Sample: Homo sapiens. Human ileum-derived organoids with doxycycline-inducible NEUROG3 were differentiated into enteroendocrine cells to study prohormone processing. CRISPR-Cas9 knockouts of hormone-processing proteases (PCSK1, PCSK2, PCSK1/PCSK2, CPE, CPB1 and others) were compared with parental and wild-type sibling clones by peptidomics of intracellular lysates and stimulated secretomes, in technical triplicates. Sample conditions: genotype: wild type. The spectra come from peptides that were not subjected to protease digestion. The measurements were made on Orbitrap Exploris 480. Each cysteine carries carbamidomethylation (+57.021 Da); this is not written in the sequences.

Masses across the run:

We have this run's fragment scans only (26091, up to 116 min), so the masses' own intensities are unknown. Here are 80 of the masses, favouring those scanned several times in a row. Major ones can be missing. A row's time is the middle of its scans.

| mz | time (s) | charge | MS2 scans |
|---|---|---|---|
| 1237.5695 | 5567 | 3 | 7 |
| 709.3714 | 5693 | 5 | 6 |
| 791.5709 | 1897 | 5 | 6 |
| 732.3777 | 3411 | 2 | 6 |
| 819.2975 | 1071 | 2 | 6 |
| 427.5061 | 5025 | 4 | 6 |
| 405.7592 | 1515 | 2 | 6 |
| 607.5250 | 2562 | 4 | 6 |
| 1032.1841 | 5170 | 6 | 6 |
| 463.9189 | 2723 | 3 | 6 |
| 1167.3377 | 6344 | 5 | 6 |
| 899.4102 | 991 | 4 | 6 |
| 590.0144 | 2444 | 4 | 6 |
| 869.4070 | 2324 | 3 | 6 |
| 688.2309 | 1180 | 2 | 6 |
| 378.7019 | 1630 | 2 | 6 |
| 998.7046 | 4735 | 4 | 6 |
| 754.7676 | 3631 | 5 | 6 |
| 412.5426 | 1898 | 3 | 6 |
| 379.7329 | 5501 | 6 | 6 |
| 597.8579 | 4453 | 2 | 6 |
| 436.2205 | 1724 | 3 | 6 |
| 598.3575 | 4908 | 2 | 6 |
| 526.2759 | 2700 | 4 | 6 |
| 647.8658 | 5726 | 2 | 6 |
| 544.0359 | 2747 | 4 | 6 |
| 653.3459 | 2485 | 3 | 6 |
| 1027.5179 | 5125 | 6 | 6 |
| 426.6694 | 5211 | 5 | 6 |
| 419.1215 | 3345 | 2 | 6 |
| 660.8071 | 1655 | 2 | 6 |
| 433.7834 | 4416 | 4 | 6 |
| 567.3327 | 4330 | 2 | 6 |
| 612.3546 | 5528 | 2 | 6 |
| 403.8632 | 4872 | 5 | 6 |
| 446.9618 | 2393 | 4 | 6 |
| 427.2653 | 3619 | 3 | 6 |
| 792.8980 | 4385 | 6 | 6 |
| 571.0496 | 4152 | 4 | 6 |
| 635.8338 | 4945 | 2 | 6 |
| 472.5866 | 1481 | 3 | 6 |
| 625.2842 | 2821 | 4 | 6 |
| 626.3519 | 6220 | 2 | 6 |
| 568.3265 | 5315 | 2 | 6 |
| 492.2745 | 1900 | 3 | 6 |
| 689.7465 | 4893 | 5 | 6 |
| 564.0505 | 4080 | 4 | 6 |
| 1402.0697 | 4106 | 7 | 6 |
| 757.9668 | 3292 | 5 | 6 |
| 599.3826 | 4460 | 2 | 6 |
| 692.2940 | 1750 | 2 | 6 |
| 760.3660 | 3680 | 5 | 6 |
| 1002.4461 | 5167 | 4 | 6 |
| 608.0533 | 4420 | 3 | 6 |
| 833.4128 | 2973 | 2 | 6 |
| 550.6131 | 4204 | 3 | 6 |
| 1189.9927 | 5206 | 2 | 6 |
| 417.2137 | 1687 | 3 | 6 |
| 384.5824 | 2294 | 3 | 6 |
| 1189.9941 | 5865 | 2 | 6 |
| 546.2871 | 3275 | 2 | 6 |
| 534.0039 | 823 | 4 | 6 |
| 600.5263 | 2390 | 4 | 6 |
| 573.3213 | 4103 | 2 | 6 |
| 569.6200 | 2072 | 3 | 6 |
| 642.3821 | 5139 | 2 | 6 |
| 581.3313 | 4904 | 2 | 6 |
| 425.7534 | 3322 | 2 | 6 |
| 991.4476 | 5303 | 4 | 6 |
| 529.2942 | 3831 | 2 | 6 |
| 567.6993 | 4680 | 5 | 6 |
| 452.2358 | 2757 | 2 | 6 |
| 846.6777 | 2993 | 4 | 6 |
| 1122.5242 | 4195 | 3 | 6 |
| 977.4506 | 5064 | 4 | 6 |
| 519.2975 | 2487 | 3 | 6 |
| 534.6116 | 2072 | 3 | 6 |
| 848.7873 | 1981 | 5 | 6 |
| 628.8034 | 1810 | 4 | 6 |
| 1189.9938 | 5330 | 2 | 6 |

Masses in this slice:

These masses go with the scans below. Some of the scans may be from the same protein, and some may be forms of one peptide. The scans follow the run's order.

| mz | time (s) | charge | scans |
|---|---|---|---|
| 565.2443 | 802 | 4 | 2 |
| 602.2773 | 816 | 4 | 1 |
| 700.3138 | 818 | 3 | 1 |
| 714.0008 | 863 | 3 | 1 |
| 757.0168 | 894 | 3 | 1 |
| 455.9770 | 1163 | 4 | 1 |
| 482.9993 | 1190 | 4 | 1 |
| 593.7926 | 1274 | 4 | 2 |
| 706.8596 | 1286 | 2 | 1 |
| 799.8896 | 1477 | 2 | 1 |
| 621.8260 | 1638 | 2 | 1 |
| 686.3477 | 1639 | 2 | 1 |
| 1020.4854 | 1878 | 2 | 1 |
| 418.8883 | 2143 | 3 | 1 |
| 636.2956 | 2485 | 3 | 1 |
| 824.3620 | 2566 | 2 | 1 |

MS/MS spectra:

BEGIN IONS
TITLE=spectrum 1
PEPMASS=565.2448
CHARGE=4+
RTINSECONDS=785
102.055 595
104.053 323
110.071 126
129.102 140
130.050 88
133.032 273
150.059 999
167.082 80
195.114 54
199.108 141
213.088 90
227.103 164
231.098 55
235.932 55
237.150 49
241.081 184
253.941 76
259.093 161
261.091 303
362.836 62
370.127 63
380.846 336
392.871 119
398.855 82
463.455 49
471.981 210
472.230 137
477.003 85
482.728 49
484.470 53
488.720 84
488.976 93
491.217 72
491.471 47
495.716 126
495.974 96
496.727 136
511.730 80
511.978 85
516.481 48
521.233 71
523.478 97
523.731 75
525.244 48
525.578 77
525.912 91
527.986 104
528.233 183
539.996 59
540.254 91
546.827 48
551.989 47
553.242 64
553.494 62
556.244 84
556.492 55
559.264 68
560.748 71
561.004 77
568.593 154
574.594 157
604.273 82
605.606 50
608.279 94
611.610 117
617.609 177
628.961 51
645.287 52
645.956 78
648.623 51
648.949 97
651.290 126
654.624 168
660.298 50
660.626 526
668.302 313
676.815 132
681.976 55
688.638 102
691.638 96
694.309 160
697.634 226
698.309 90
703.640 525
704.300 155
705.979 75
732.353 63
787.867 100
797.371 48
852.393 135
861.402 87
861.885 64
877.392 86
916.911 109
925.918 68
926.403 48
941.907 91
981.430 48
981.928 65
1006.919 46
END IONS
Fragment matches: 102.055 (imm E) | 104.053 (imm M) | 110.071 (imm H) | 150.059 (y1) | 199.108 (a2) | 227.103 (b2) | 261.091 (y2-H2O) | 496.727 (b9^2) | 560.748 (precursor-H2O^4) | 561.004 (precursor-H2O^4 13C) | 574.594 (b15^3) | 604.273 (b11^2) | 617.609 (b16^3) | 660.626 (b17^3) | 668.302 (b12^2) | 703.640 (b18^3) | 732.353 (b13^2) | 787.867 (b14-H2O^2) | 852.393 (b15-H2O^2) | 861.402 (b15^2) | 916.911 (b16-H2O^2) | 925.918 (b16^2) | 981.430 (b17-H2O^2) | 981.928 (b17-NH3^2)
Putative peptide: PEGKGEQEHSQQKEEEEEM
How sure: 0.99
Protein: Chromogranin-A (CHGA, P10645)

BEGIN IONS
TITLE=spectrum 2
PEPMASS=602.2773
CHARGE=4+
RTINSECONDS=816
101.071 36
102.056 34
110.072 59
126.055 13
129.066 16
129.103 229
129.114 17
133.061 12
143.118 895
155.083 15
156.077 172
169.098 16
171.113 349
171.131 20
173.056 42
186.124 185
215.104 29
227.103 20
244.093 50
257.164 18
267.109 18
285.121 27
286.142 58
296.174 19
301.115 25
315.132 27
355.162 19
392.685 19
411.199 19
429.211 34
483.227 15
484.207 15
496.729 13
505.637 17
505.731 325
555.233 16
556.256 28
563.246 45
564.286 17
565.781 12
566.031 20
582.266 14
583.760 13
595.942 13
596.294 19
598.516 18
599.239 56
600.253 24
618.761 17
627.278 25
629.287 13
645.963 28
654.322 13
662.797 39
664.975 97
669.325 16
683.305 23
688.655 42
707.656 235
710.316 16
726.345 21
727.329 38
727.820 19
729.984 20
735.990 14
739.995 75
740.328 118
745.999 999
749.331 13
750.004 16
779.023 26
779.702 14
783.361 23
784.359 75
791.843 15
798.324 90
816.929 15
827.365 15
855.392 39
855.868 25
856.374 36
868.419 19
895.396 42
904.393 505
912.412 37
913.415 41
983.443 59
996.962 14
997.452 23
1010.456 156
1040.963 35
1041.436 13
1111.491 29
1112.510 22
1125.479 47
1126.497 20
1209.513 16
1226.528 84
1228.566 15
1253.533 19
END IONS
Fragment matches: 101.071 (imm Q) | 102.056 (imm E) | 110.072 (imm H) | 129.066 (internal GA) | 143.118 (a2) | 155.083 (internal PG) | 156.077 (y1) | 171.113 (b2) | 173.056 (internal DG) | 186.124 (internal GK) | 215.104 (internal VD) | 227.103 (internal PE) | 244.093 (internal QD) | 257.164 (internal AGK) | 267.109 (y2-H2O) | 285.121 (y2) | 286.142 (b3) | 301.115 (internal DGAG) | 315.132 (internal AQD) | 355.162 (y6-H2O^2) | 392.685 (y7^2) | 484.207 (internal PGAEE) | 496.729 (y9-H2O^2) | 505.731 (y9^2) | 563.246 (y10^2) | 599.239 (y5) | 618.761 (y11-NH3^2) | 627.278 (y11^2) | 645.963 (y18^3) | 662.797 (y12^2) | 664.975 (y19^3) | 688.655 (y20^3) | 707.656 (y21^3) | 710.316 (y6-NH3) | 727.329 (y6) | 745.999 (y22^3) | 779.023 (y23^3) | 784.359 (y7) | 791.843 (y14^2) | 827.365 (y15^2) | 855.868 (y16^2) | 856.374 (y16^2 13C) | 895.396 (y8-H2O) | 904.393 (y17^2) | 913.415 (y8) | 996.962 (y19^2) | 997.452 (b21^2) | 1010.456 (y9) | 1125.479 (y10) | 1253.533 (y11)
Putative peptide: AVDGAGKPGAEEAQDPEGKGEQEH
How sure: 0.99
Protein: Chromogranin-A (CHGA, P10645)

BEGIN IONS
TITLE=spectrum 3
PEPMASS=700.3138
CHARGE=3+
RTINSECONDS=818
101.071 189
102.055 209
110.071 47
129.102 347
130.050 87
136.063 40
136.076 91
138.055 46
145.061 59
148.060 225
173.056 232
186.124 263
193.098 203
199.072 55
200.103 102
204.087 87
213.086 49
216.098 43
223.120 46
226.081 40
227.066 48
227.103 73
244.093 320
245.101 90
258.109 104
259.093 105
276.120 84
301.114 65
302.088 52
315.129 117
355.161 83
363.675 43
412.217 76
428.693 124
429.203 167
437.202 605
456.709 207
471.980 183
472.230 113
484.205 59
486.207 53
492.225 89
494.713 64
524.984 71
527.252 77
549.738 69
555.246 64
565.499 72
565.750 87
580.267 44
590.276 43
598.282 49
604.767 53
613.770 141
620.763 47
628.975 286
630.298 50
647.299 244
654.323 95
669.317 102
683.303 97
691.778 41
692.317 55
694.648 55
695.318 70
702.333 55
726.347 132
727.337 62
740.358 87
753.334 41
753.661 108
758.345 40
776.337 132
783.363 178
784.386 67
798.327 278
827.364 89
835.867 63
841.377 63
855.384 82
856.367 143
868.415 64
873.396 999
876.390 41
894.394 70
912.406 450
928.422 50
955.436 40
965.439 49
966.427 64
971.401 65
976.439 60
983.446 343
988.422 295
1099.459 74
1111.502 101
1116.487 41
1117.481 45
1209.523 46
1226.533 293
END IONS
Fragment matches: 101.071 (imm Q) | 102.055 (imm E) | 130.050 (y1-H2O) | 145.061 (a2) | 148.060 (y1) | 173.056 (b2) | 186.124 (internal GK) | 200.103 (internal AQ) | 213.086 (internal DP) | 216.098 (a3) | 226.081 (b3-H2O) | 227.103 (internal PE) | 244.093 (b3) | 258.109 (y2-H2O) | 259.093 (y2-NH3) | 276.120 (y2) | 301.114 (b4) | 315.129 (internal AQD) | 355.161 (internal PGAE) | 412.217 (internal PEGK) | 428.693 (y8-NH3^2) | 429.203 (b5) | 437.202 (y8^2) | 456.709 (b10^2) | 484.205 (internal PGAEE) | 486.207 (y9-NH3^2) | 492.225 (b11^2) | 494.713 (y9^2) | 549.738 (y10-H2O^2) | 590.276 (y5) | 598.282 (internal PEGKGE) | 604.767 (b13-H2O^2) | 613.770 (b13^2) | 647.299 (y6) | 654.323 (b8) | 776.337 (y7) | 783.363 (b9) | 835.867 (y16^2) | 855.384 (y8-H2O) | 856.367 (y8-NH3) | 873.396 (y8) | 894.394 (b10-H2O) | 912.406 (b10) | 928.422 (y18^2) | 955.436 (y19-NH3^2) | 965.439 (b11-H2O) | 966.427 (b11-NH3) | 971.401 (y9-NH3) | 976.439 (b20^2) | 983.446 (b11) | 988.422 (y9) | 1099.459 (y10-NH3) | 1111.502 (b12) | 1116.487 (y10) | 1117.481 (y10 13C) | 1226.533 (b13)
Putative peptide: DGAGKPGAEEAQDPEGKGEQE
How sure: 0.99
Protein: Chromogranin-A (CHGA, P10645)

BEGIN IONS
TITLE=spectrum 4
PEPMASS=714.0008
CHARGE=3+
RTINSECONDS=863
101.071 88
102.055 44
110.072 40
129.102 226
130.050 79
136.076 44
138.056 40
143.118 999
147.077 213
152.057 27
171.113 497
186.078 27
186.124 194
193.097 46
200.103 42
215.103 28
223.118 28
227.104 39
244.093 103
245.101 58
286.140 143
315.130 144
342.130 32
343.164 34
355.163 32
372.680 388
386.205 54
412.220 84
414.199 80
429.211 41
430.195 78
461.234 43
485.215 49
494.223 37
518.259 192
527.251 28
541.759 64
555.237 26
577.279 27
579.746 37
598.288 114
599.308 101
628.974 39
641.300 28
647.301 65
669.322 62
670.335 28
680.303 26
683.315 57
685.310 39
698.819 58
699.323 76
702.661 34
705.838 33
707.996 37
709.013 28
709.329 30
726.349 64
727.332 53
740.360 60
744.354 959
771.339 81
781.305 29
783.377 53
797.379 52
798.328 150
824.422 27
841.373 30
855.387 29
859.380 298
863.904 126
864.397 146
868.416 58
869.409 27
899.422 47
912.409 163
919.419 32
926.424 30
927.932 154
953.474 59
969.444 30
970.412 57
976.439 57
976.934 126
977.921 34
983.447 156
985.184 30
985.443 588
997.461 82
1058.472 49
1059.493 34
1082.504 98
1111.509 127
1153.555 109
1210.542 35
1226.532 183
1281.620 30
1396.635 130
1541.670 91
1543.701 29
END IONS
Against scan 2, the neutral mass is about 266.10 Da lighter. Recurring here: scan 2's b2, b3 and b21^2. Moved by the same mass, divided by the ion's charge: that scan's y6 to 461.234 (y4 here), y7 to 518.259 (y5 here), y8 to 647.301 (y6 here), y9 to 744.354 (y7 here), y9^2 to 372.680 (y7^2 here).
Fragment matches: 101.071 (imm Q) | 102.055 (imm E) | 130.050 (y1-NH3) | 143.118 (a2) | 147.077 (y1) | 171.113 (b2) | 186.124 (internal GK) | 200.103 (internal AQ) | 215.103 (internal VD) | 227.104 (internal PE) | 244.093 (internal QD) | 286.140 (b3) | 315.130 (y3-H2O) | 342.130 (internal DPE) | 343.164 (b4) | 355.163 (internal PGAE) | 372.680 (y7^2) | 386.205 (a5) | 412.220 (internal PEGK) | 414.199 (b5) | 430.195 (y8^2) | 461.234 (y4) | 485.215 (y9-H2O^2) | 494.223 (y9^2) | 518.259 (y5) | 541.759 (b12^2) | 577.279 (b13^2) | 598.288 (internal PEGKGE) | 599.308 (b7) | 641.300 (b14^2) | 647.301 (y6) | 685.310 (y13-H2O^2) | 698.819 (b15^2) | 699.323 (b15^2 13C) | 707.996 (precursor-H2O^3) | 726.349 (y7-H2O) | 727.332 (y7-NH3) | 744.354 (y7) | 771.339 (y15^2) | 824.422 (b10) | 841.373 (y8-H2O) | 855.387 (y17-NH3^2) | 859.380 (y8) | 863.904 (y17^2) | 899.422 (y18^2) | 919.419 (y19-NH3^2) | 927.932 (y19^2) | 953.474 (b11) | 969.444 (y9-H2O) | 970.412 (y9-NH3) | 976.439 (y20-H2O^2) | 976.934 (y20-NH3^2) | 985.443 (y20^2) | 997.461 (b21^2) | 1058.472 (y10) | 1082.504 (b12) | 1153.555 (b13) | 1281.620 (b14) | 1396.635 (b15) | 1541.670 (y15)
Putative peptide: AVDGAGKPGAEEAQDPEGKGEQ
How sure: 0.99
Protein: Chromogranin-A (CHGA, P10645)

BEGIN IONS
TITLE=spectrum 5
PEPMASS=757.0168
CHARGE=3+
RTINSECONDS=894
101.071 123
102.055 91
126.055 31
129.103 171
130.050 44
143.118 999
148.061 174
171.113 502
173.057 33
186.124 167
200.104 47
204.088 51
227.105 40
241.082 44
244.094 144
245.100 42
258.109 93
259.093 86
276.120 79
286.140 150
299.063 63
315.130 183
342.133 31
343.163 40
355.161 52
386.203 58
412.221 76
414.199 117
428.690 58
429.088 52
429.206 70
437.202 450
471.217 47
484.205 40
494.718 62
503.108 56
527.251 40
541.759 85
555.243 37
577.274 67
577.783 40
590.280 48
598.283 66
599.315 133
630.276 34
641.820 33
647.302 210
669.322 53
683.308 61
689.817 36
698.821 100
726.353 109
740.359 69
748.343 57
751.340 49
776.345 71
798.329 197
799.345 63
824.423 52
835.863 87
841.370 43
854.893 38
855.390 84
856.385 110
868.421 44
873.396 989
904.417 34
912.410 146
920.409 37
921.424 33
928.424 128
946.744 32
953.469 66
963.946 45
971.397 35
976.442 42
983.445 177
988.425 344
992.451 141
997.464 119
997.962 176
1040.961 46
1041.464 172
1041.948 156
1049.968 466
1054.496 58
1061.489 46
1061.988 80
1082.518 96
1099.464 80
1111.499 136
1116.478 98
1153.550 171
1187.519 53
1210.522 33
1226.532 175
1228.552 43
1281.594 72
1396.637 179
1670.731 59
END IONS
Compared with scan 4, this peptide measures about 129.05 Da heavier. Recurring here: scan 4's b12, b12^2, b13, b13^2, b14, b15, b15^2 and b21^2. Moved by the same mass: scan 4's y1 to 276.120 (y2 here), y4 to 590.280 (y5 here), y5 to 647.302 (y6 here), y6 to 776.345 (y7 here), y7 to 873.396 (y8 here).
Fragment matches: 101.071 (imm Q) | 102.055 (imm E) | 130.050 (y1-H2O) | 143.118 (a2) | 148.061 (y1) | 171.113 (b2) | 173.057 (internal DG) | 186.124 (internal GK) | 200.104 (internal AQ) | 227.105 (internal PE) | 244.094 (internal QD) | 258.109 (y2-H2O) | 259.093 (y2-NH3) | 276.120 (y2) | 286.140 (b3) | 315.130 (internal AQD) | 342.133 (internal DPE) | 343.163 (b4) | 355.161 (internal PGAE) | 386.203 (a5) | 412.221 (internal PEGK) | 414.199 (b5) | 428.690 (y8-NH3^2) | 437.202 (y8^2) | 471.217 (b6) | 484.205 (internal PGAEE) | 494.718 (y9^2) | 541.759 (b12^2) | 555.243 (internal PGAEEA) | 577.274 (b13^2) | 590.280 (y5) | 598.283 (internal PEGKGE) | 599.315 (b7) | 630.276 (y6-NH3) | 647.302 (y6) | 689.817 (b15-H2O^2) | 698.821 (b15^2) | 751.340 (precursor-NH3^3) | 776.345 (y7) | 824.423 (b10) | 835.863 (y16^2) | 855.390 (y8-H2O) | 873.396 (y8) | 904.417 (b19^2) | 928.424 (y18^2) | 953.469 (b11) | 963.946 (y19^2) | 971.397 (y9-NH3) | 983.445 (y20-H2O^2) | 988.425 (y9) | 992.451 (y20^2) | 997.464 (b21^2) | 997.962 (b21^2 13C) | 1040.961 (y21-H2O^2) | 1041.464 (y21-NH3^2) | 1049.968 (y21^2) | 1061.489 (b22^2) | 1061.988 (b22^2 13C) | 1082.518 (b12) | 1099.464 (y10-NH3) | 1116.478 (y10) | 1153.550 (b13) | 1187.519 (y11) | 1281.594 (b14) | 1396.637 (b15) | 1670.731 (y16)
Putative peptide: AVDGAGKPGAEEAQDPEGKGEQE
How sure: 0.99
Protein: Chromogranin-A (CHGA, P10645)

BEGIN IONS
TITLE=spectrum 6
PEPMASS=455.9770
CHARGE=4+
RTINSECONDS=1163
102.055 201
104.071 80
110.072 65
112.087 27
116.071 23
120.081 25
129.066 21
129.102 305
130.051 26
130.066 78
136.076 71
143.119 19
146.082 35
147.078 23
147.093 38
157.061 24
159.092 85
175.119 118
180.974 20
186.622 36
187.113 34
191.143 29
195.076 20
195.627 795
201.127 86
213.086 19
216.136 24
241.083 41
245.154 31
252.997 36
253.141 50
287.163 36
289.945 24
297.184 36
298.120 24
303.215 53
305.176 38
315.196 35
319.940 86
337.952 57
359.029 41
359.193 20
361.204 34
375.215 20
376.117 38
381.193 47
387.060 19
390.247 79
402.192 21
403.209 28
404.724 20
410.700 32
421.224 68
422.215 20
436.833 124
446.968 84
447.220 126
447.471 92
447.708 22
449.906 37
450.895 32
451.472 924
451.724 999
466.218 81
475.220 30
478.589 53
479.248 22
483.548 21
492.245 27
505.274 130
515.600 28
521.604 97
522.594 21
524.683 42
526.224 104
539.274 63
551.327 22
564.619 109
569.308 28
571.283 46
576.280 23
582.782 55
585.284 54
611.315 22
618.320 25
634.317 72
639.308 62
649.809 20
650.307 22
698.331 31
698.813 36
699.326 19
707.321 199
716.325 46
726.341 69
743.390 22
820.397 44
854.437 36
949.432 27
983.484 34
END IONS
Fragment matches: 102.055 (a1) | 112.087 (imm R-NH3) | 159.092 (imm W) | 175.119 (y1) | 186.622 (y3-H2O^2) | 187.113 (y3-NH3^2) | 195.627 (y3^2) | 216.136 (internal SK) | 241.083 (b2-H2O) | 253.141 (y4^2) | 303.215 (y2) | 359.193 (y11^4) | 390.247 (y3) | 402.192 (y6-NH3^2) | 410.700 (y6^2) | 451.472 (precursor-H2O^4) | 451.724 (precursor-NH3^4) | 466.218 (y7-H2O^2) | 475.220 (y7^2) | 478.589 (y11^3) | 492.245 (b8-H2O^2) | 505.274 (y4) | 521.604 (y12^3) | 526.224 (b4-H2O) | 539.274 (y8^2) | 564.619 (y13^3) | 582.782 (y9^2) | 585.284 (b9-H2O^2) | 634.317 (y5) | 639.308 (b5-H2O) | 649.809 (b10-H2O^2) | 650.307 (b10-H2O^2 13C) | 707.321 (b11-H2O^2) | 716.325 (b11^2) | 726.341 (b6-H2O) | 820.397 (y6) | 854.437 (b7-H2O) | 949.432 (y7) | 983.484 (b8-H2O)
Putative peptide: EEERLSKEWEDSKR
How sure: 0.99
Protein: Chromogranin-A (CHGA, P10645)

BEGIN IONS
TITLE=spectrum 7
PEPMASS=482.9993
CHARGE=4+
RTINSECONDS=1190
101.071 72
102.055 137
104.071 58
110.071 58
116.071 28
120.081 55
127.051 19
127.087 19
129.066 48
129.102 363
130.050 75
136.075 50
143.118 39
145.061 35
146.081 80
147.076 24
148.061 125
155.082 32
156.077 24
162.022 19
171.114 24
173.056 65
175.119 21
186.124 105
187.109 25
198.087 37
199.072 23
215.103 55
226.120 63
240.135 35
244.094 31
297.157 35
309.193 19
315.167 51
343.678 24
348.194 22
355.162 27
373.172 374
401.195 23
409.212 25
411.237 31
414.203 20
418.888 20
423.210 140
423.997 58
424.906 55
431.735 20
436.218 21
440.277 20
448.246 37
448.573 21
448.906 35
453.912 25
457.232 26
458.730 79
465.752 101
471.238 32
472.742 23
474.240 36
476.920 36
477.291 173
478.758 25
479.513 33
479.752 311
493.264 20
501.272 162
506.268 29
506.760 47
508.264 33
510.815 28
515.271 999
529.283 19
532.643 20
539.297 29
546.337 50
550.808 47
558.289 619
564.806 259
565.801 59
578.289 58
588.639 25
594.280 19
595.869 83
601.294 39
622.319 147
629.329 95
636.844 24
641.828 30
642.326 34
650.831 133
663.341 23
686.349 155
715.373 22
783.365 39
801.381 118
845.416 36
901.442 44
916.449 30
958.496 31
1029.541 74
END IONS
Fragment matches: 101.071 (internal GA-CO) | 102.055 (imm E) | 127.087 (internal PG-CO) | 129.066 (internal GA) | 130.050 (y1-H2O) | 143.118 (internal AV-CO) | 145.061 (internal DG-CO) | 148.061 (y1) | 155.082 (internal PG) | 171.114 (internal AV) | 173.056 (internal DG) | 186.124 (b2) | 187.109 (internal VD-CO) | 215.103 (internal VD) | 226.120 (internal PGA) | 244.094 (internal DGA) | 297.157 (b3-H2O) | 315.167 (b3) | 343.678 (y8^2) | 355.162 (y4-H2O) | 373.172 (y4) | 401.195 (y9^2) | 414.203 (b8-H2O^2) | 423.210 (b8^2) | 471.238 (b9-NH3^2) | 479.752 (b9^2) | 501.272 (y5) | 506.268 (b10-H2O^2) | 506.760 (b10-NH3^2) | 515.271 (b10^2) | 564.806 (b11^2) | 622.319 (b12^2) | 629.329 (y7) | 641.828 (b13-H2O^2) | 642.326 (b13-H2O^2 13C) | 650.831 (b13^2) | 686.349 (y8) | 783.365 (y9-H2O) | 801.381 (y9) | 845.416 (b8) | 958.496 (b9) | 1029.541 (b10)
Putative peptide: KGESRSEALAVDGAGKPGAE
How sure: 0.99
Protein: Chromogranin-A (CHGA, P10645)

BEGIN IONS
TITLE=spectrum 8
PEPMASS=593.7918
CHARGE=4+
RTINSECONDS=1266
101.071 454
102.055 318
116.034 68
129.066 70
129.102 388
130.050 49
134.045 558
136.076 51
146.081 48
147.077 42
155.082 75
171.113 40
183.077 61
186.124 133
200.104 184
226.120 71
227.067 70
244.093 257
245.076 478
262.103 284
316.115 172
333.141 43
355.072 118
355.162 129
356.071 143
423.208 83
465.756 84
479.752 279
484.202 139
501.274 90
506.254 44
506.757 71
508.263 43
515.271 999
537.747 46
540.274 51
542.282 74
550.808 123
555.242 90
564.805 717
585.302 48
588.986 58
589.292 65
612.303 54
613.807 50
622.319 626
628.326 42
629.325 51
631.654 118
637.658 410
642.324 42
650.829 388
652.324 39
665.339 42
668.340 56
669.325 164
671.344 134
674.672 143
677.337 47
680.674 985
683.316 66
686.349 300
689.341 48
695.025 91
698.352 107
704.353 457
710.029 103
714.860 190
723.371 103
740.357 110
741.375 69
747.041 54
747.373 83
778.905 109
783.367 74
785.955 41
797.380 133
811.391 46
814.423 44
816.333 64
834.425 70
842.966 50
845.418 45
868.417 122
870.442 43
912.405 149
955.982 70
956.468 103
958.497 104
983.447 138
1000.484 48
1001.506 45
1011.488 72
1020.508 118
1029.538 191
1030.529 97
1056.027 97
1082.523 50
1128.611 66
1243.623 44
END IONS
Compared with scan 7, this peptide measures about 443.17 Da heavier. Shared peaks include scan 7's b8^2, b9, b9^2, b10, b10^2, b11^2, b12^2 and b13^2. Moved by the same mass: that scan's y4 to 816.333 (y8 here).
Fragment matches: 101.071 (imm Q) | 102.055 (imm E) | 116.034 (y1-H2O) | 129.066 (internal GA) | 134.045 (y1) | 155.082 (internal PG) | 171.113 (internal AV) | 186.124 (b2) | 200.104 (internal AQ) | 226.120 (internal PGA) | 244.093 (y2-H2O) | 245.076 (y2-NH3) | 262.103 (y2) | 316.115 (y3-NH3) | 333.141 (y3) | 355.162 (internal PGAE) | 423.208 (b8^2) | 479.752 (b9^2) | 484.202 (internal PGAEE) | 506.757 (b10-NH3^2) | 515.271 (b10^2) | 555.242 (internal PGAEEA) | 564.805 (b11^2) | 589.292 (precursor-H2O^4) | 613.807 (b12-NH3^2) | 622.319 (b12^2) | 637.658 (b20^3) | 642.324 (b13-NH3^2) | 650.829 (b13^2) | 677.337 (b14-H2O^2) | 680.674 (b21^3) | 686.349 (b14^2) | 704.353 (b22^3) | 714.860 (b15^2) | 747.041 (b23^3) | 747.373 (b23^3 13C) | 778.905 (b16^2) | 816.333 (y8) | 845.418 (b8) | 955.982 (b20^2) | 958.497 (b9) | 983.447 (y10-H2O) | 1011.488 (b21-H2O^2) | 1020.508 (b21^2) | 1029.538 (b10) | 1056.027 (b22^2) | 1128.611 (b11) | 1243.623 (b12)
Putative peptide: KGESRSEALAVDGAGKPGAEEAQD
How sure: 0.99
Protein: Chromogranin-A (CHGA, P10645)

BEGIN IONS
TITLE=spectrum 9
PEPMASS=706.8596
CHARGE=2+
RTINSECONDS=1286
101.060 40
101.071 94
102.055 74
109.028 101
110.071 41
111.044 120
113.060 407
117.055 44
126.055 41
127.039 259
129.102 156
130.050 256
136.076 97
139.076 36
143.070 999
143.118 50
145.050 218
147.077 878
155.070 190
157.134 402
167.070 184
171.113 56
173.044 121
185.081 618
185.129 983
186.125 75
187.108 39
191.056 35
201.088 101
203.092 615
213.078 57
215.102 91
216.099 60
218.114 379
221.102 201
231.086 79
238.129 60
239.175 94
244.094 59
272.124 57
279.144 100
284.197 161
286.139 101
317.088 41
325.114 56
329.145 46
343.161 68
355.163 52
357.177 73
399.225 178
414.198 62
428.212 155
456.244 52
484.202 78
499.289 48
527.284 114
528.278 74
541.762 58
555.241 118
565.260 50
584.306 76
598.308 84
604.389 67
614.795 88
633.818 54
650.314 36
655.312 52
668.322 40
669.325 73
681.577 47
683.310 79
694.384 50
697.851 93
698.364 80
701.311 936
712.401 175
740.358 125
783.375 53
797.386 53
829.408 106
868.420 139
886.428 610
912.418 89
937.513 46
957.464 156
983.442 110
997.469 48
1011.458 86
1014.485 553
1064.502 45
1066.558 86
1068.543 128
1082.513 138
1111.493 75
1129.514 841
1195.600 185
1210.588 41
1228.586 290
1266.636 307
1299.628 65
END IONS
Fragment matches: 101.071 (imm Q) | 102.055 (imm E) | 130.050 (y1-NH3) | 143.118 (internal AV-CO) | 147.077 (y1) | 157.134 (a2) | 171.113 (internal AV) | 185.129 (b2) | 186.125 (internal GK) | 187.108 (internal VD-CO) | 201.088 (y2-NH3) | 215.102 (internal VD) | 218.114 (y2) | 244.094 (internal DGA) | 272.124 (internal VDG) | 284.197 (b3) | 286.139 (internal AVD) | 329.145 (y3-H2O) | 343.161 (internal AVDG) | 355.163 (internal PGAE) | 399.225 (b4) | 456.244 (b5) | 484.202 (internal PGAEE) | 499.289 (a6) | 527.284 (b6) | 555.241 (internal PGAEEA) | 565.260 (y12^2) | 584.306 (b7) | 598.308 (b13^2) | 614.795 (y13^2) | 633.818 (b14^2) | 650.314 (y14^2) | 694.384 (b8-H2O) | 697.851 (precursor-H2O^2) | 701.311 (y7) | 712.401 (b8) | 829.408 (y8) | 868.420 (y9-H2O) | 886.428 (y9) | 937.513 (b11) | 957.464 (y10) | 997.469 (y11-NH3) | 1014.485 (y11) | 1066.558 (b12) | 1129.514 (y12) | 1195.600 (b13) | 1228.586 (y13) | 1266.636 (b14) | 1299.628 (y14)
Putative peptide: LAVDGAGKPGAEEAQ
How sure: 0.99
Protein: Chromogranin-A (CHGA, P10645)

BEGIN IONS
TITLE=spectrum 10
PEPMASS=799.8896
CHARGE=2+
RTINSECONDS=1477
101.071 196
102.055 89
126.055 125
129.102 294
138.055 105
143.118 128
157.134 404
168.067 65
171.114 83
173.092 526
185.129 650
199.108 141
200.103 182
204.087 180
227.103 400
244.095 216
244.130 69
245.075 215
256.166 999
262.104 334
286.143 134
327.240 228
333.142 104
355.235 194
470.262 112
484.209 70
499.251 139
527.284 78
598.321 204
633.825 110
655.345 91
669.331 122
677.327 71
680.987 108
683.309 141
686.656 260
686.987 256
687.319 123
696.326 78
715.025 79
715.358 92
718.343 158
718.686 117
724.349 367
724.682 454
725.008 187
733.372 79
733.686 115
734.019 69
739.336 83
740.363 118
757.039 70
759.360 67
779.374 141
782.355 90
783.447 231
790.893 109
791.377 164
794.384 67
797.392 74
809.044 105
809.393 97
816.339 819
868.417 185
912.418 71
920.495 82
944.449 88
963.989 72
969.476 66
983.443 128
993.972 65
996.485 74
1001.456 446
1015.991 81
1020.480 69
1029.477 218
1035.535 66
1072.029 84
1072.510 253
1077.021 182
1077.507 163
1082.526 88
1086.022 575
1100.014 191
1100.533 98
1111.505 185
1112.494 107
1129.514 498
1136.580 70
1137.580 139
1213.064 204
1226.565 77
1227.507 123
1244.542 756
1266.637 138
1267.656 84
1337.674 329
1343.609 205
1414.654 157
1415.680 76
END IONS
Relative to scan 9, this peptide measures about 186.06 Da heavier. Moved by the same mass: scan 9's b3 to 470.262 (b5 here), y1 to 333.142 (y3 here), y13 to 1414.654 (y15 here).
Fragment matches: 101.071 (imm Q) | 102.055 (imm E) | 143.118 (internal AV-CO) | 157.134 (a2) | 171.114 (internal AV) | 185.129 (b2) | 200.103 (internal AQ) | 244.095 (y2-H2O) | 245.075 (y2-NH3) | 256.166 (b3) | 262.104 (y2) | 286.143 (internal AVD) | 327.240 (a4) | 333.142 (y3) | 355.235 (b4) | 470.262 (b5) | 484.209 (internal PGAEE) | 527.284 (b6) | 598.321 (b7) | 633.825 (b14^2) | 655.345 (b8) | 733.372 (b16^2) | 791.377 (precursor-NH3^2) | 816.339 (y8) | 920.495 (b11-NH3) | 983.443 (y10-H2O) | 1001.456 (y10) | 1111.505 (y12-H2O) | 1112.494 (y12-NH3) | 1129.514 (y12) | 1227.507 (y13-NH3) | 1244.542 (y13) | 1266.637 (b14) | 1337.674 (b15) | 1343.609 (y14) | 1414.654 (y15)
Putative peptide: ALAVDGAGKPGAEEAQD
How sure: 0.99
Protein: Chromogranin-A (CHGA, P10645)

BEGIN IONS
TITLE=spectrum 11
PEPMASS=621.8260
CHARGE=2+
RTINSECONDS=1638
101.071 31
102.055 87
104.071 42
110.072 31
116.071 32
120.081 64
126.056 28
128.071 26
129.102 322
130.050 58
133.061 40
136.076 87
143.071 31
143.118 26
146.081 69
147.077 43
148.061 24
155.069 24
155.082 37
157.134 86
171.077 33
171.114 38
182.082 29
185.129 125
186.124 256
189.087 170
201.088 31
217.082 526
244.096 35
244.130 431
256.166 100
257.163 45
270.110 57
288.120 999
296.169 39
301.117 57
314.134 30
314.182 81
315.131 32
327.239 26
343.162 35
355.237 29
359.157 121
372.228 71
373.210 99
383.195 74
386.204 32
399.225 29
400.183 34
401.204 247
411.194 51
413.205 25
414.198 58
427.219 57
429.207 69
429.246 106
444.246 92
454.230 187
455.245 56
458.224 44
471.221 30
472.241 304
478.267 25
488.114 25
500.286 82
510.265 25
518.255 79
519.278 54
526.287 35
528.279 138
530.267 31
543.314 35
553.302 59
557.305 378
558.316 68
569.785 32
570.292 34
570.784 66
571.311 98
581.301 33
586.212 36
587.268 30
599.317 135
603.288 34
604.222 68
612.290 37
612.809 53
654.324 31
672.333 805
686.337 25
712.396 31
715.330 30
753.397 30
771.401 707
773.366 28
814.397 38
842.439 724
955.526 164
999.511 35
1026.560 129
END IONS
Fragment matches: 102.055 (imm E) | 143.118 (internal AV-CO) | 147.077 (y2) | 155.082 (internal PG) | 157.134 (internal AL-CO) | 171.114 (internal AV) | 185.129 (internal AL) | 186.124 (internal GK) | 189.087 (a2) | 201.088 (internal EA) | 217.082 (b2) | 244.130 (y3) | 256.166 (internal ALA) | 257.163 (internal AGK) | 270.110 (b3-H2O) | 288.120 (b3) | 301.117 (internal DGAG) | 314.182 (internal GAGK) | 343.162 (internal AVDG) | 355.237 (internal ALAV) | 372.228 (y4) | 373.210 (a4) | 383.195 (b4-H2O) | 386.204 (y9^2) | 399.225 (internal LAVD) | 401.204 (b4) | 413.205 (y10-NH3^2) | 429.246 (y5) | 444.246 (a5) | 454.230 (b5-H2O) | 472.241 (b5) | 478.267 (y11^2) | 500.286 (y6) | 543.314 (a6) | 553.302 (b6-H2O) | 557.305 (y7) | 571.311 (b6) | 654.324 (y8-H2O) | 672.333 (y8) | 686.337 (b7) | 753.397 (y9-H2O) | 771.401 (y9) | 814.397 (b9) | 842.439 (y10) | 955.526 (y11) | 999.511 (b11) | 1026.560 (y12)
Putative peptide: SEALAVDGAGKPGA
How sure: 0.99
Protein: Chromogranin-A (CHGA, P10645)

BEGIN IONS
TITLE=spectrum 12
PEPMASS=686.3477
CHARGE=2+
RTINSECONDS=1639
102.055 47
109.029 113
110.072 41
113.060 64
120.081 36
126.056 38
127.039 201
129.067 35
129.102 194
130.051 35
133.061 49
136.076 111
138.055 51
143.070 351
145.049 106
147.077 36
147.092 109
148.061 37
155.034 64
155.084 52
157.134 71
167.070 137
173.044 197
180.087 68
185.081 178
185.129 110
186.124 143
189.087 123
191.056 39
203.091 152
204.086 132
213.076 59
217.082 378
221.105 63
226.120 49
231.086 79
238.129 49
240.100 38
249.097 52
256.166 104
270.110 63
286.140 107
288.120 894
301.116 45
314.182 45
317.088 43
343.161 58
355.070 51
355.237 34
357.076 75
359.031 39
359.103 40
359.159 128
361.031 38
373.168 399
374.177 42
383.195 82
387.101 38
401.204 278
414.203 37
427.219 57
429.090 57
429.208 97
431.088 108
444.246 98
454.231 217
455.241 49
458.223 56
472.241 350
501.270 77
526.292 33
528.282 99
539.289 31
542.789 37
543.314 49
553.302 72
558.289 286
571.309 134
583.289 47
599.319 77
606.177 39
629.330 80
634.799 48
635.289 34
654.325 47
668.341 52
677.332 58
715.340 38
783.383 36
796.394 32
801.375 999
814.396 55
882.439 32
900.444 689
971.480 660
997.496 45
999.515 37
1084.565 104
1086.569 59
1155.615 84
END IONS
Compared with scan 11, the neutral mass is about 129.04 Da heavier. The peaks in common include that scan's b2, b3, b4, b5, b6, b9 and b11. Moved by the same mass: that scan's y4 to 501.270 (y5 here), y5 to 558.289 (y6 here), y6 to 629.330 (y7 here), y8 to 801.375 (y9 here), y9 to 900.444 (y10 here).
Fragment matches: 102.055 (imm E) | 129.067 (internal GA) | 130.051 (y1-H2O) | 148.061 (y1) | 157.134 (internal AL-CO) | 185.129 (internal AL) | 186.124 (internal GK) | 189.087 (a2) | 217.082 (b2) | 226.120 (internal PGA) | 256.166 (internal ALA) | 270.110 (b3-H2O) | 286.140 (internal AVD) | 288.120 (b3) | 301.116 (internal DGAG) | 314.182 (internal GAGK) | 343.161 (internal AVDG) | 355.237 (internal ALAV) | 383.195 (b4-H2O) | 401.204 (b4) | 444.246 (a5) | 454.231 (b5-H2O) | 472.241 (b5) | 501.270 (y5) | 542.789 (y12^2) | 543.314 (a6) | 553.302 (b6-H2O) | 558.289 (y6) | 571.309 (b6) | 629.330 (y7) | 668.341 (y8-H2O) | 677.332 (precursor-H2O^2) | 801.375 (y9) | 814.396 (b9) | 882.439 (y10-H2O) | 900.444 (y10) | 971.480 (y11) | 999.515 (b11) | 1084.565 (y12)
Putative peptide: SEALAVDGAGKPGAE
How sure: 0.99
Protein: Chromogranin-A (CHGA, P10645)

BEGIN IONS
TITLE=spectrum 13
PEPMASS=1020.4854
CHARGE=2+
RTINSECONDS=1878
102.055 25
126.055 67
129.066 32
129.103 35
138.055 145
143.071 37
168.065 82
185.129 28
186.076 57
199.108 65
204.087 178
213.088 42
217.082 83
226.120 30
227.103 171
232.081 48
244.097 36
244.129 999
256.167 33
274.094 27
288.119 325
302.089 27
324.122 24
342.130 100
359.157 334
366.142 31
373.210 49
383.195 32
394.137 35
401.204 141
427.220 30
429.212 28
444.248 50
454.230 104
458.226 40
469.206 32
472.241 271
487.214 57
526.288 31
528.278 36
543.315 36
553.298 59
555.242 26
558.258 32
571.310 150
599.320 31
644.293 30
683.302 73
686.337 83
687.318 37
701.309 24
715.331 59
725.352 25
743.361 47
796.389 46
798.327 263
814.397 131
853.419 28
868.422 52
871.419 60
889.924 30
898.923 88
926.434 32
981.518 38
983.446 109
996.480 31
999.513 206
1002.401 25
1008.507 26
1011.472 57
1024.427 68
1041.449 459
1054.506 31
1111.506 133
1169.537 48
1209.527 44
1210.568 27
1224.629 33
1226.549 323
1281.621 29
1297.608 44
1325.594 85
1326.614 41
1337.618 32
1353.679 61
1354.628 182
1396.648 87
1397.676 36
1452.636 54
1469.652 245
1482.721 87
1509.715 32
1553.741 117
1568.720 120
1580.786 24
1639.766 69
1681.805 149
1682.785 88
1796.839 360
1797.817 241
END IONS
Compared with scan 12, this peptide measures about 668.28 Da heavier. The peaks in common include scan 12's b2, b3, b4, b5, b6, b9 and b11. Moved by the same mass: that scan's y5 to 1169.537 (y11 here), y7 to 1297.608 (y13 here), y9 to 1469.652 (y15 here), y10 to 1568.720 (y16 here), y11 to 1639.766 (y17 here).
Fragment matches: 102.055 (imm E) | 129.066 (y1-H2O) | 185.129 (internal AL) | 213.088 (internal DP) | 217.082 (b2) | 226.120 (y2-H2O) | 244.129 (y2) | 256.167 (internal ALA) | 288.119 (b3) | 359.157 (y3) | 373.210 (a4) | 383.195 (b4-H2O) | 401.204 (b4) | 444.248 (a5) | 454.230 (b5-H2O) | 469.206 (y4-H2O) | 472.241 (b5) | 487.214 (y4) | 543.315 (a6) | 553.298 (b6-H2O) | 555.242 (internal PGAEEA) | 558.258 (y5) | 571.310 (b6) | 686.337 (b7) | 725.352 (b8-H2O) | 743.361 (b8) | 796.389 (b9-H2O) | 798.327 (y7-H2O) | 814.397 (b9) | 868.422 (y18-NH3^2) | 871.419 (b10) | 889.924 (b19-H2O^2) | 898.923 (b19^2) | 999.513 (b11) | 1011.472 (precursor-H2O^2) | 1024.427 (y10-NH3) | 1041.449 (y10) | 1169.537 (y11) | 1224.629 (b14) | 1297.608 (y13) | 1353.679 (b15) | 1354.628 (y14) | 1452.636 (y15-NH3) | 1469.652 (y15) | 1482.721 (b16) | 1553.741 (b17) | 1568.720 (y16) | 1639.766 (y17) | 1681.805 (b18) | 1796.839 (b19)
Putative peptide: SEALAVDGAGKPGAEEAQDPE-[-0.9840]
How sure: 0.99
Protein: Chromogranin-A (CHGA, P10645)

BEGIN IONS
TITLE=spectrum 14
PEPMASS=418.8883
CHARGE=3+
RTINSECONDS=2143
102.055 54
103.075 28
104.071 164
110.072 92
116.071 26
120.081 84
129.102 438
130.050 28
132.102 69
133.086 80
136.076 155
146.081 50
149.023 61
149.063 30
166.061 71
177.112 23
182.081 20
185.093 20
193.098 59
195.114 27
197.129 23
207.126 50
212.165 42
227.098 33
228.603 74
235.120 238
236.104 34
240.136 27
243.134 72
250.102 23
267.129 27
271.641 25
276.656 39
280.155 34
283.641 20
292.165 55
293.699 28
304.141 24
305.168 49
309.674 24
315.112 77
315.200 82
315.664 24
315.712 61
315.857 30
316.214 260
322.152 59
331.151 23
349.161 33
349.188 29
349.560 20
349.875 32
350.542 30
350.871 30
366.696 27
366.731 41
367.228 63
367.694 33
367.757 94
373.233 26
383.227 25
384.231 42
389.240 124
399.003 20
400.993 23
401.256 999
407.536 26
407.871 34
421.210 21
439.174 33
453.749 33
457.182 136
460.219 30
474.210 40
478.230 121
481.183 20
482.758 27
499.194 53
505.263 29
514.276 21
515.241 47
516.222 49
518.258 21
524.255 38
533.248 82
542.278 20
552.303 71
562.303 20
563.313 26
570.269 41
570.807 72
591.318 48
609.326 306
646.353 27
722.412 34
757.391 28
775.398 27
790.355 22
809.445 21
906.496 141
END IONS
Fragment matches: 102.055 (imm E) | 110.072 (imm H) | 132.102 (y1) | 136.076 (imm Y) | 243.134 (y2-H2O) | 267.129 (b5^2) | 276.656 (y4^2) | 304.141 (internal HPS-H2O) | 305.168 (y5^2) | 322.152 (internal HPS) | 331.151 (b3-H2O) | 349.161 (b3) | 349.188 (internal GYK) | 389.240 (y3) | 421.210 (internal YKE) | 453.749 (y8^2) | 478.230 (internal GYKE) | 515.241 (b5-H2O) | 516.222 (b5-NH3) | 518.258 (internal PSLGY) | 533.248 (b5) | 552.303 (y4) | 570.807 (y10^2) | 591.318 (y5-H2O) | 609.326 (y5) | 646.353 (internal PSLGYK) | 722.412 (y6) | 809.445 (y7) | 906.496 (y8)
Putative peptide: NPHPSLGYKEI
How sure: 0.99
Protein: Chromogranin-A (CHGA, P10645)

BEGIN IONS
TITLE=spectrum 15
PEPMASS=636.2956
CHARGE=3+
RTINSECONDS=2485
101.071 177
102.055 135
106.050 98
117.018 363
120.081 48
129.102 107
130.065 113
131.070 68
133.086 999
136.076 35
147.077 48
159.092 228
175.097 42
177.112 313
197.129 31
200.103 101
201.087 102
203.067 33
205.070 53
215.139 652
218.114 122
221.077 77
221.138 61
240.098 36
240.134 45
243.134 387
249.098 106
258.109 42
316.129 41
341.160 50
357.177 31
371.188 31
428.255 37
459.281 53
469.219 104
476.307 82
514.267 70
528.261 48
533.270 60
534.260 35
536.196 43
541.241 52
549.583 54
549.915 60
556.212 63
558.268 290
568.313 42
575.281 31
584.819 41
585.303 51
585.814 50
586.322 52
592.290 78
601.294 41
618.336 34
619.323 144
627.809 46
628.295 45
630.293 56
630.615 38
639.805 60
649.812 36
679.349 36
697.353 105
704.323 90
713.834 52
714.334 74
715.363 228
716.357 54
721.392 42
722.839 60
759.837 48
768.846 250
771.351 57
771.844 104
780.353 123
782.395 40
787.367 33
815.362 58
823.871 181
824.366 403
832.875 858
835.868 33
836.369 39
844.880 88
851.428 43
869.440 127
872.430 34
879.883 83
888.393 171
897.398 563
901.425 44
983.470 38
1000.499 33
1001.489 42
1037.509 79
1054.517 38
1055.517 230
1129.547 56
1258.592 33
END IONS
Fragment matches: 101.071 (imm Q) | 102.055 (imm E) | 106.050 (y1) | 159.092 (imm W) | 203.067 (y2-H2O) | 215.139 (a2) | 221.077 (y2) | 243.134 (b2) | 536.196 (y4) | 575.281 (y9^2) | 630.293 (precursor-H2O^3) | 630.615 (precursor-NH3^3) | 639.805 (y10^2) | 704.323 (y11^2) | 759.837 (y12-H2O^2) | 768.846 (y12^2) | 823.871 (y13-H2O^2) | 824.366 (y13-NH3^2) | 832.875 (y13^2) | 888.393 (y14-H2O^2) | 897.398 (y14^2) | 901.425 (b14^2)
Putative peptide: LEQEEERLSKEWEDS
How sure: 0.99
Protein: Chromogranin-A (CHGA, P10645)

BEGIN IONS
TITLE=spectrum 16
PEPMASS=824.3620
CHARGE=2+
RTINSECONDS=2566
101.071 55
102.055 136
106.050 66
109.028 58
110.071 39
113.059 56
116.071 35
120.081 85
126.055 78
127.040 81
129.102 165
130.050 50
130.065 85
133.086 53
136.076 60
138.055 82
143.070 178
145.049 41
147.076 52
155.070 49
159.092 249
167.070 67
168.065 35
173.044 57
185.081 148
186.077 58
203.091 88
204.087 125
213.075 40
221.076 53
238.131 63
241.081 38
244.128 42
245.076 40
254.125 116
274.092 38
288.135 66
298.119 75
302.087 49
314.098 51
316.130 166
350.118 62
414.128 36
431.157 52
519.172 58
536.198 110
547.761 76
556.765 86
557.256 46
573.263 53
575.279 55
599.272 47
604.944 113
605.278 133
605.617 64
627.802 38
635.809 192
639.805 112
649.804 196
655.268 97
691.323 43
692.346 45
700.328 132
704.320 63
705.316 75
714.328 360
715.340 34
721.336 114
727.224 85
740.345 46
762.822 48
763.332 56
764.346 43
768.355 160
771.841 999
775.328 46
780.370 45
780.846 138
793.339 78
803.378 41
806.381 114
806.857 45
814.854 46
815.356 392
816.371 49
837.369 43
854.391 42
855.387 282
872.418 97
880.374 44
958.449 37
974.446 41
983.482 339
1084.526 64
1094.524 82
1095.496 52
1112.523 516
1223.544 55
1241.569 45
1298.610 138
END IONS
Compared with scan 15, the neutral mass is about 259.16 Da lighter. Recurring here: scan 15's y1, y2, y4, y9^2, y10^2 and y11^2. Shifted by that mass, divided by the ion's charge: that scan's b14^2 to 771.841 (b12^2 here).
Fragment matches: 101.071 (imm Q) | 102.055 (imm E) | 106.050 (y1) | 159.092 (imm W) | 221.076 (y2) | 241.081 (b2) | 245.076 (internal ED) | 288.135 (internal EW-CO) | 298.119 (internal EW-H2O) | 316.130 (internal EW) | 350.118 (y3) | 431.157 (internal WED) | 536.198 (y4) | 547.761 (b9-H2O^2) | 556.765 (b9^2) | 575.279 (y9^2) | 639.805 (y10^2) | 649.804 (b10^2) | 655.268 (b5) | 704.320 (y11^2) | 705.316 (b11-H2O^2) | 714.328 (b11^2) | 763.332 (b12-NH3^2) | 768.355 (b6) | 771.841 (b12^2) | 775.328 (y6-H2O) | 793.339 (y6) | 815.356 (precursor-H2O^2) | 837.369 (b7-H2O) | 855.387 (b7) | 880.374 (y7) | 983.482 (b8) | 1084.526 (a9) | 1094.524 (b9-H2O) | 1095.496 (b9-NH3) | 1112.523 (b9) | 1298.610 (b10)
Putative peptide: [-17.0265]-QEEERLSKEWEDS
How sure: 0.99
Protein: Chromogranin-A (CHGA, P10645)

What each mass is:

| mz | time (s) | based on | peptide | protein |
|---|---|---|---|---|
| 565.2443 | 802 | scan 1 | PEGKGEQEHSQQKEEEEEM | CHGA |
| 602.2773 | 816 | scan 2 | AVDGAGKPGAEEAQDPEGKGEQEH | CHGA |
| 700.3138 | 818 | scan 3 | DGAGKPGAEEAQDPEGKGEQE | CHGA |
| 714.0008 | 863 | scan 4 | AVDGAGKPGAEEAQDPEGKGEQ | CHGA |
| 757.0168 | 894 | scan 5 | AVDGAGKPGAEEAQDPEGKGEQE | CHGA |
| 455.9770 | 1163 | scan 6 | EEERLSKEWEDSKR | CHGA |
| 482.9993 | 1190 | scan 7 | KGESRSEALAVDGAGKPGAE | CHGA |
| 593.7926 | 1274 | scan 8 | KGESRSEALAVDGAGKPGAEEAQD | CHGA |
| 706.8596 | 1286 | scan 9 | LAVDGAGKPGAEEAQ | CHGA |
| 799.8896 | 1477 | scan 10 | ALAVDGAGKPGAEEAQD | CHGA |
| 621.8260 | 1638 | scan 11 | SEALAVDGAGKPGA | CHGA |
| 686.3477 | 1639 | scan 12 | SEALAVDGAGKPGAE | CHGA |
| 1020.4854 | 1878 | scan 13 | SEALAVDGAGKPGAEEAQDPE-[-0.9840] | CHGA |
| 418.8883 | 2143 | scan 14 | NPHPSLGYKEI | CHGA |
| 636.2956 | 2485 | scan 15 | LEQEEERLSKEWEDS | CHGA |
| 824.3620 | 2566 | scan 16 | [-17.0265]-QEEERLSKEWEDS | CHGA |

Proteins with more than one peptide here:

- Scans 1, 2, 3, 4, 5, 6, 7, 8, 9, 10, 11, 12, 13, 14, 15 and 16: 16 peptides of Chromogranin-A (CHGA, P10645). These scans cover residues 255-265, 267-309 and 325-341 of its 457 residues.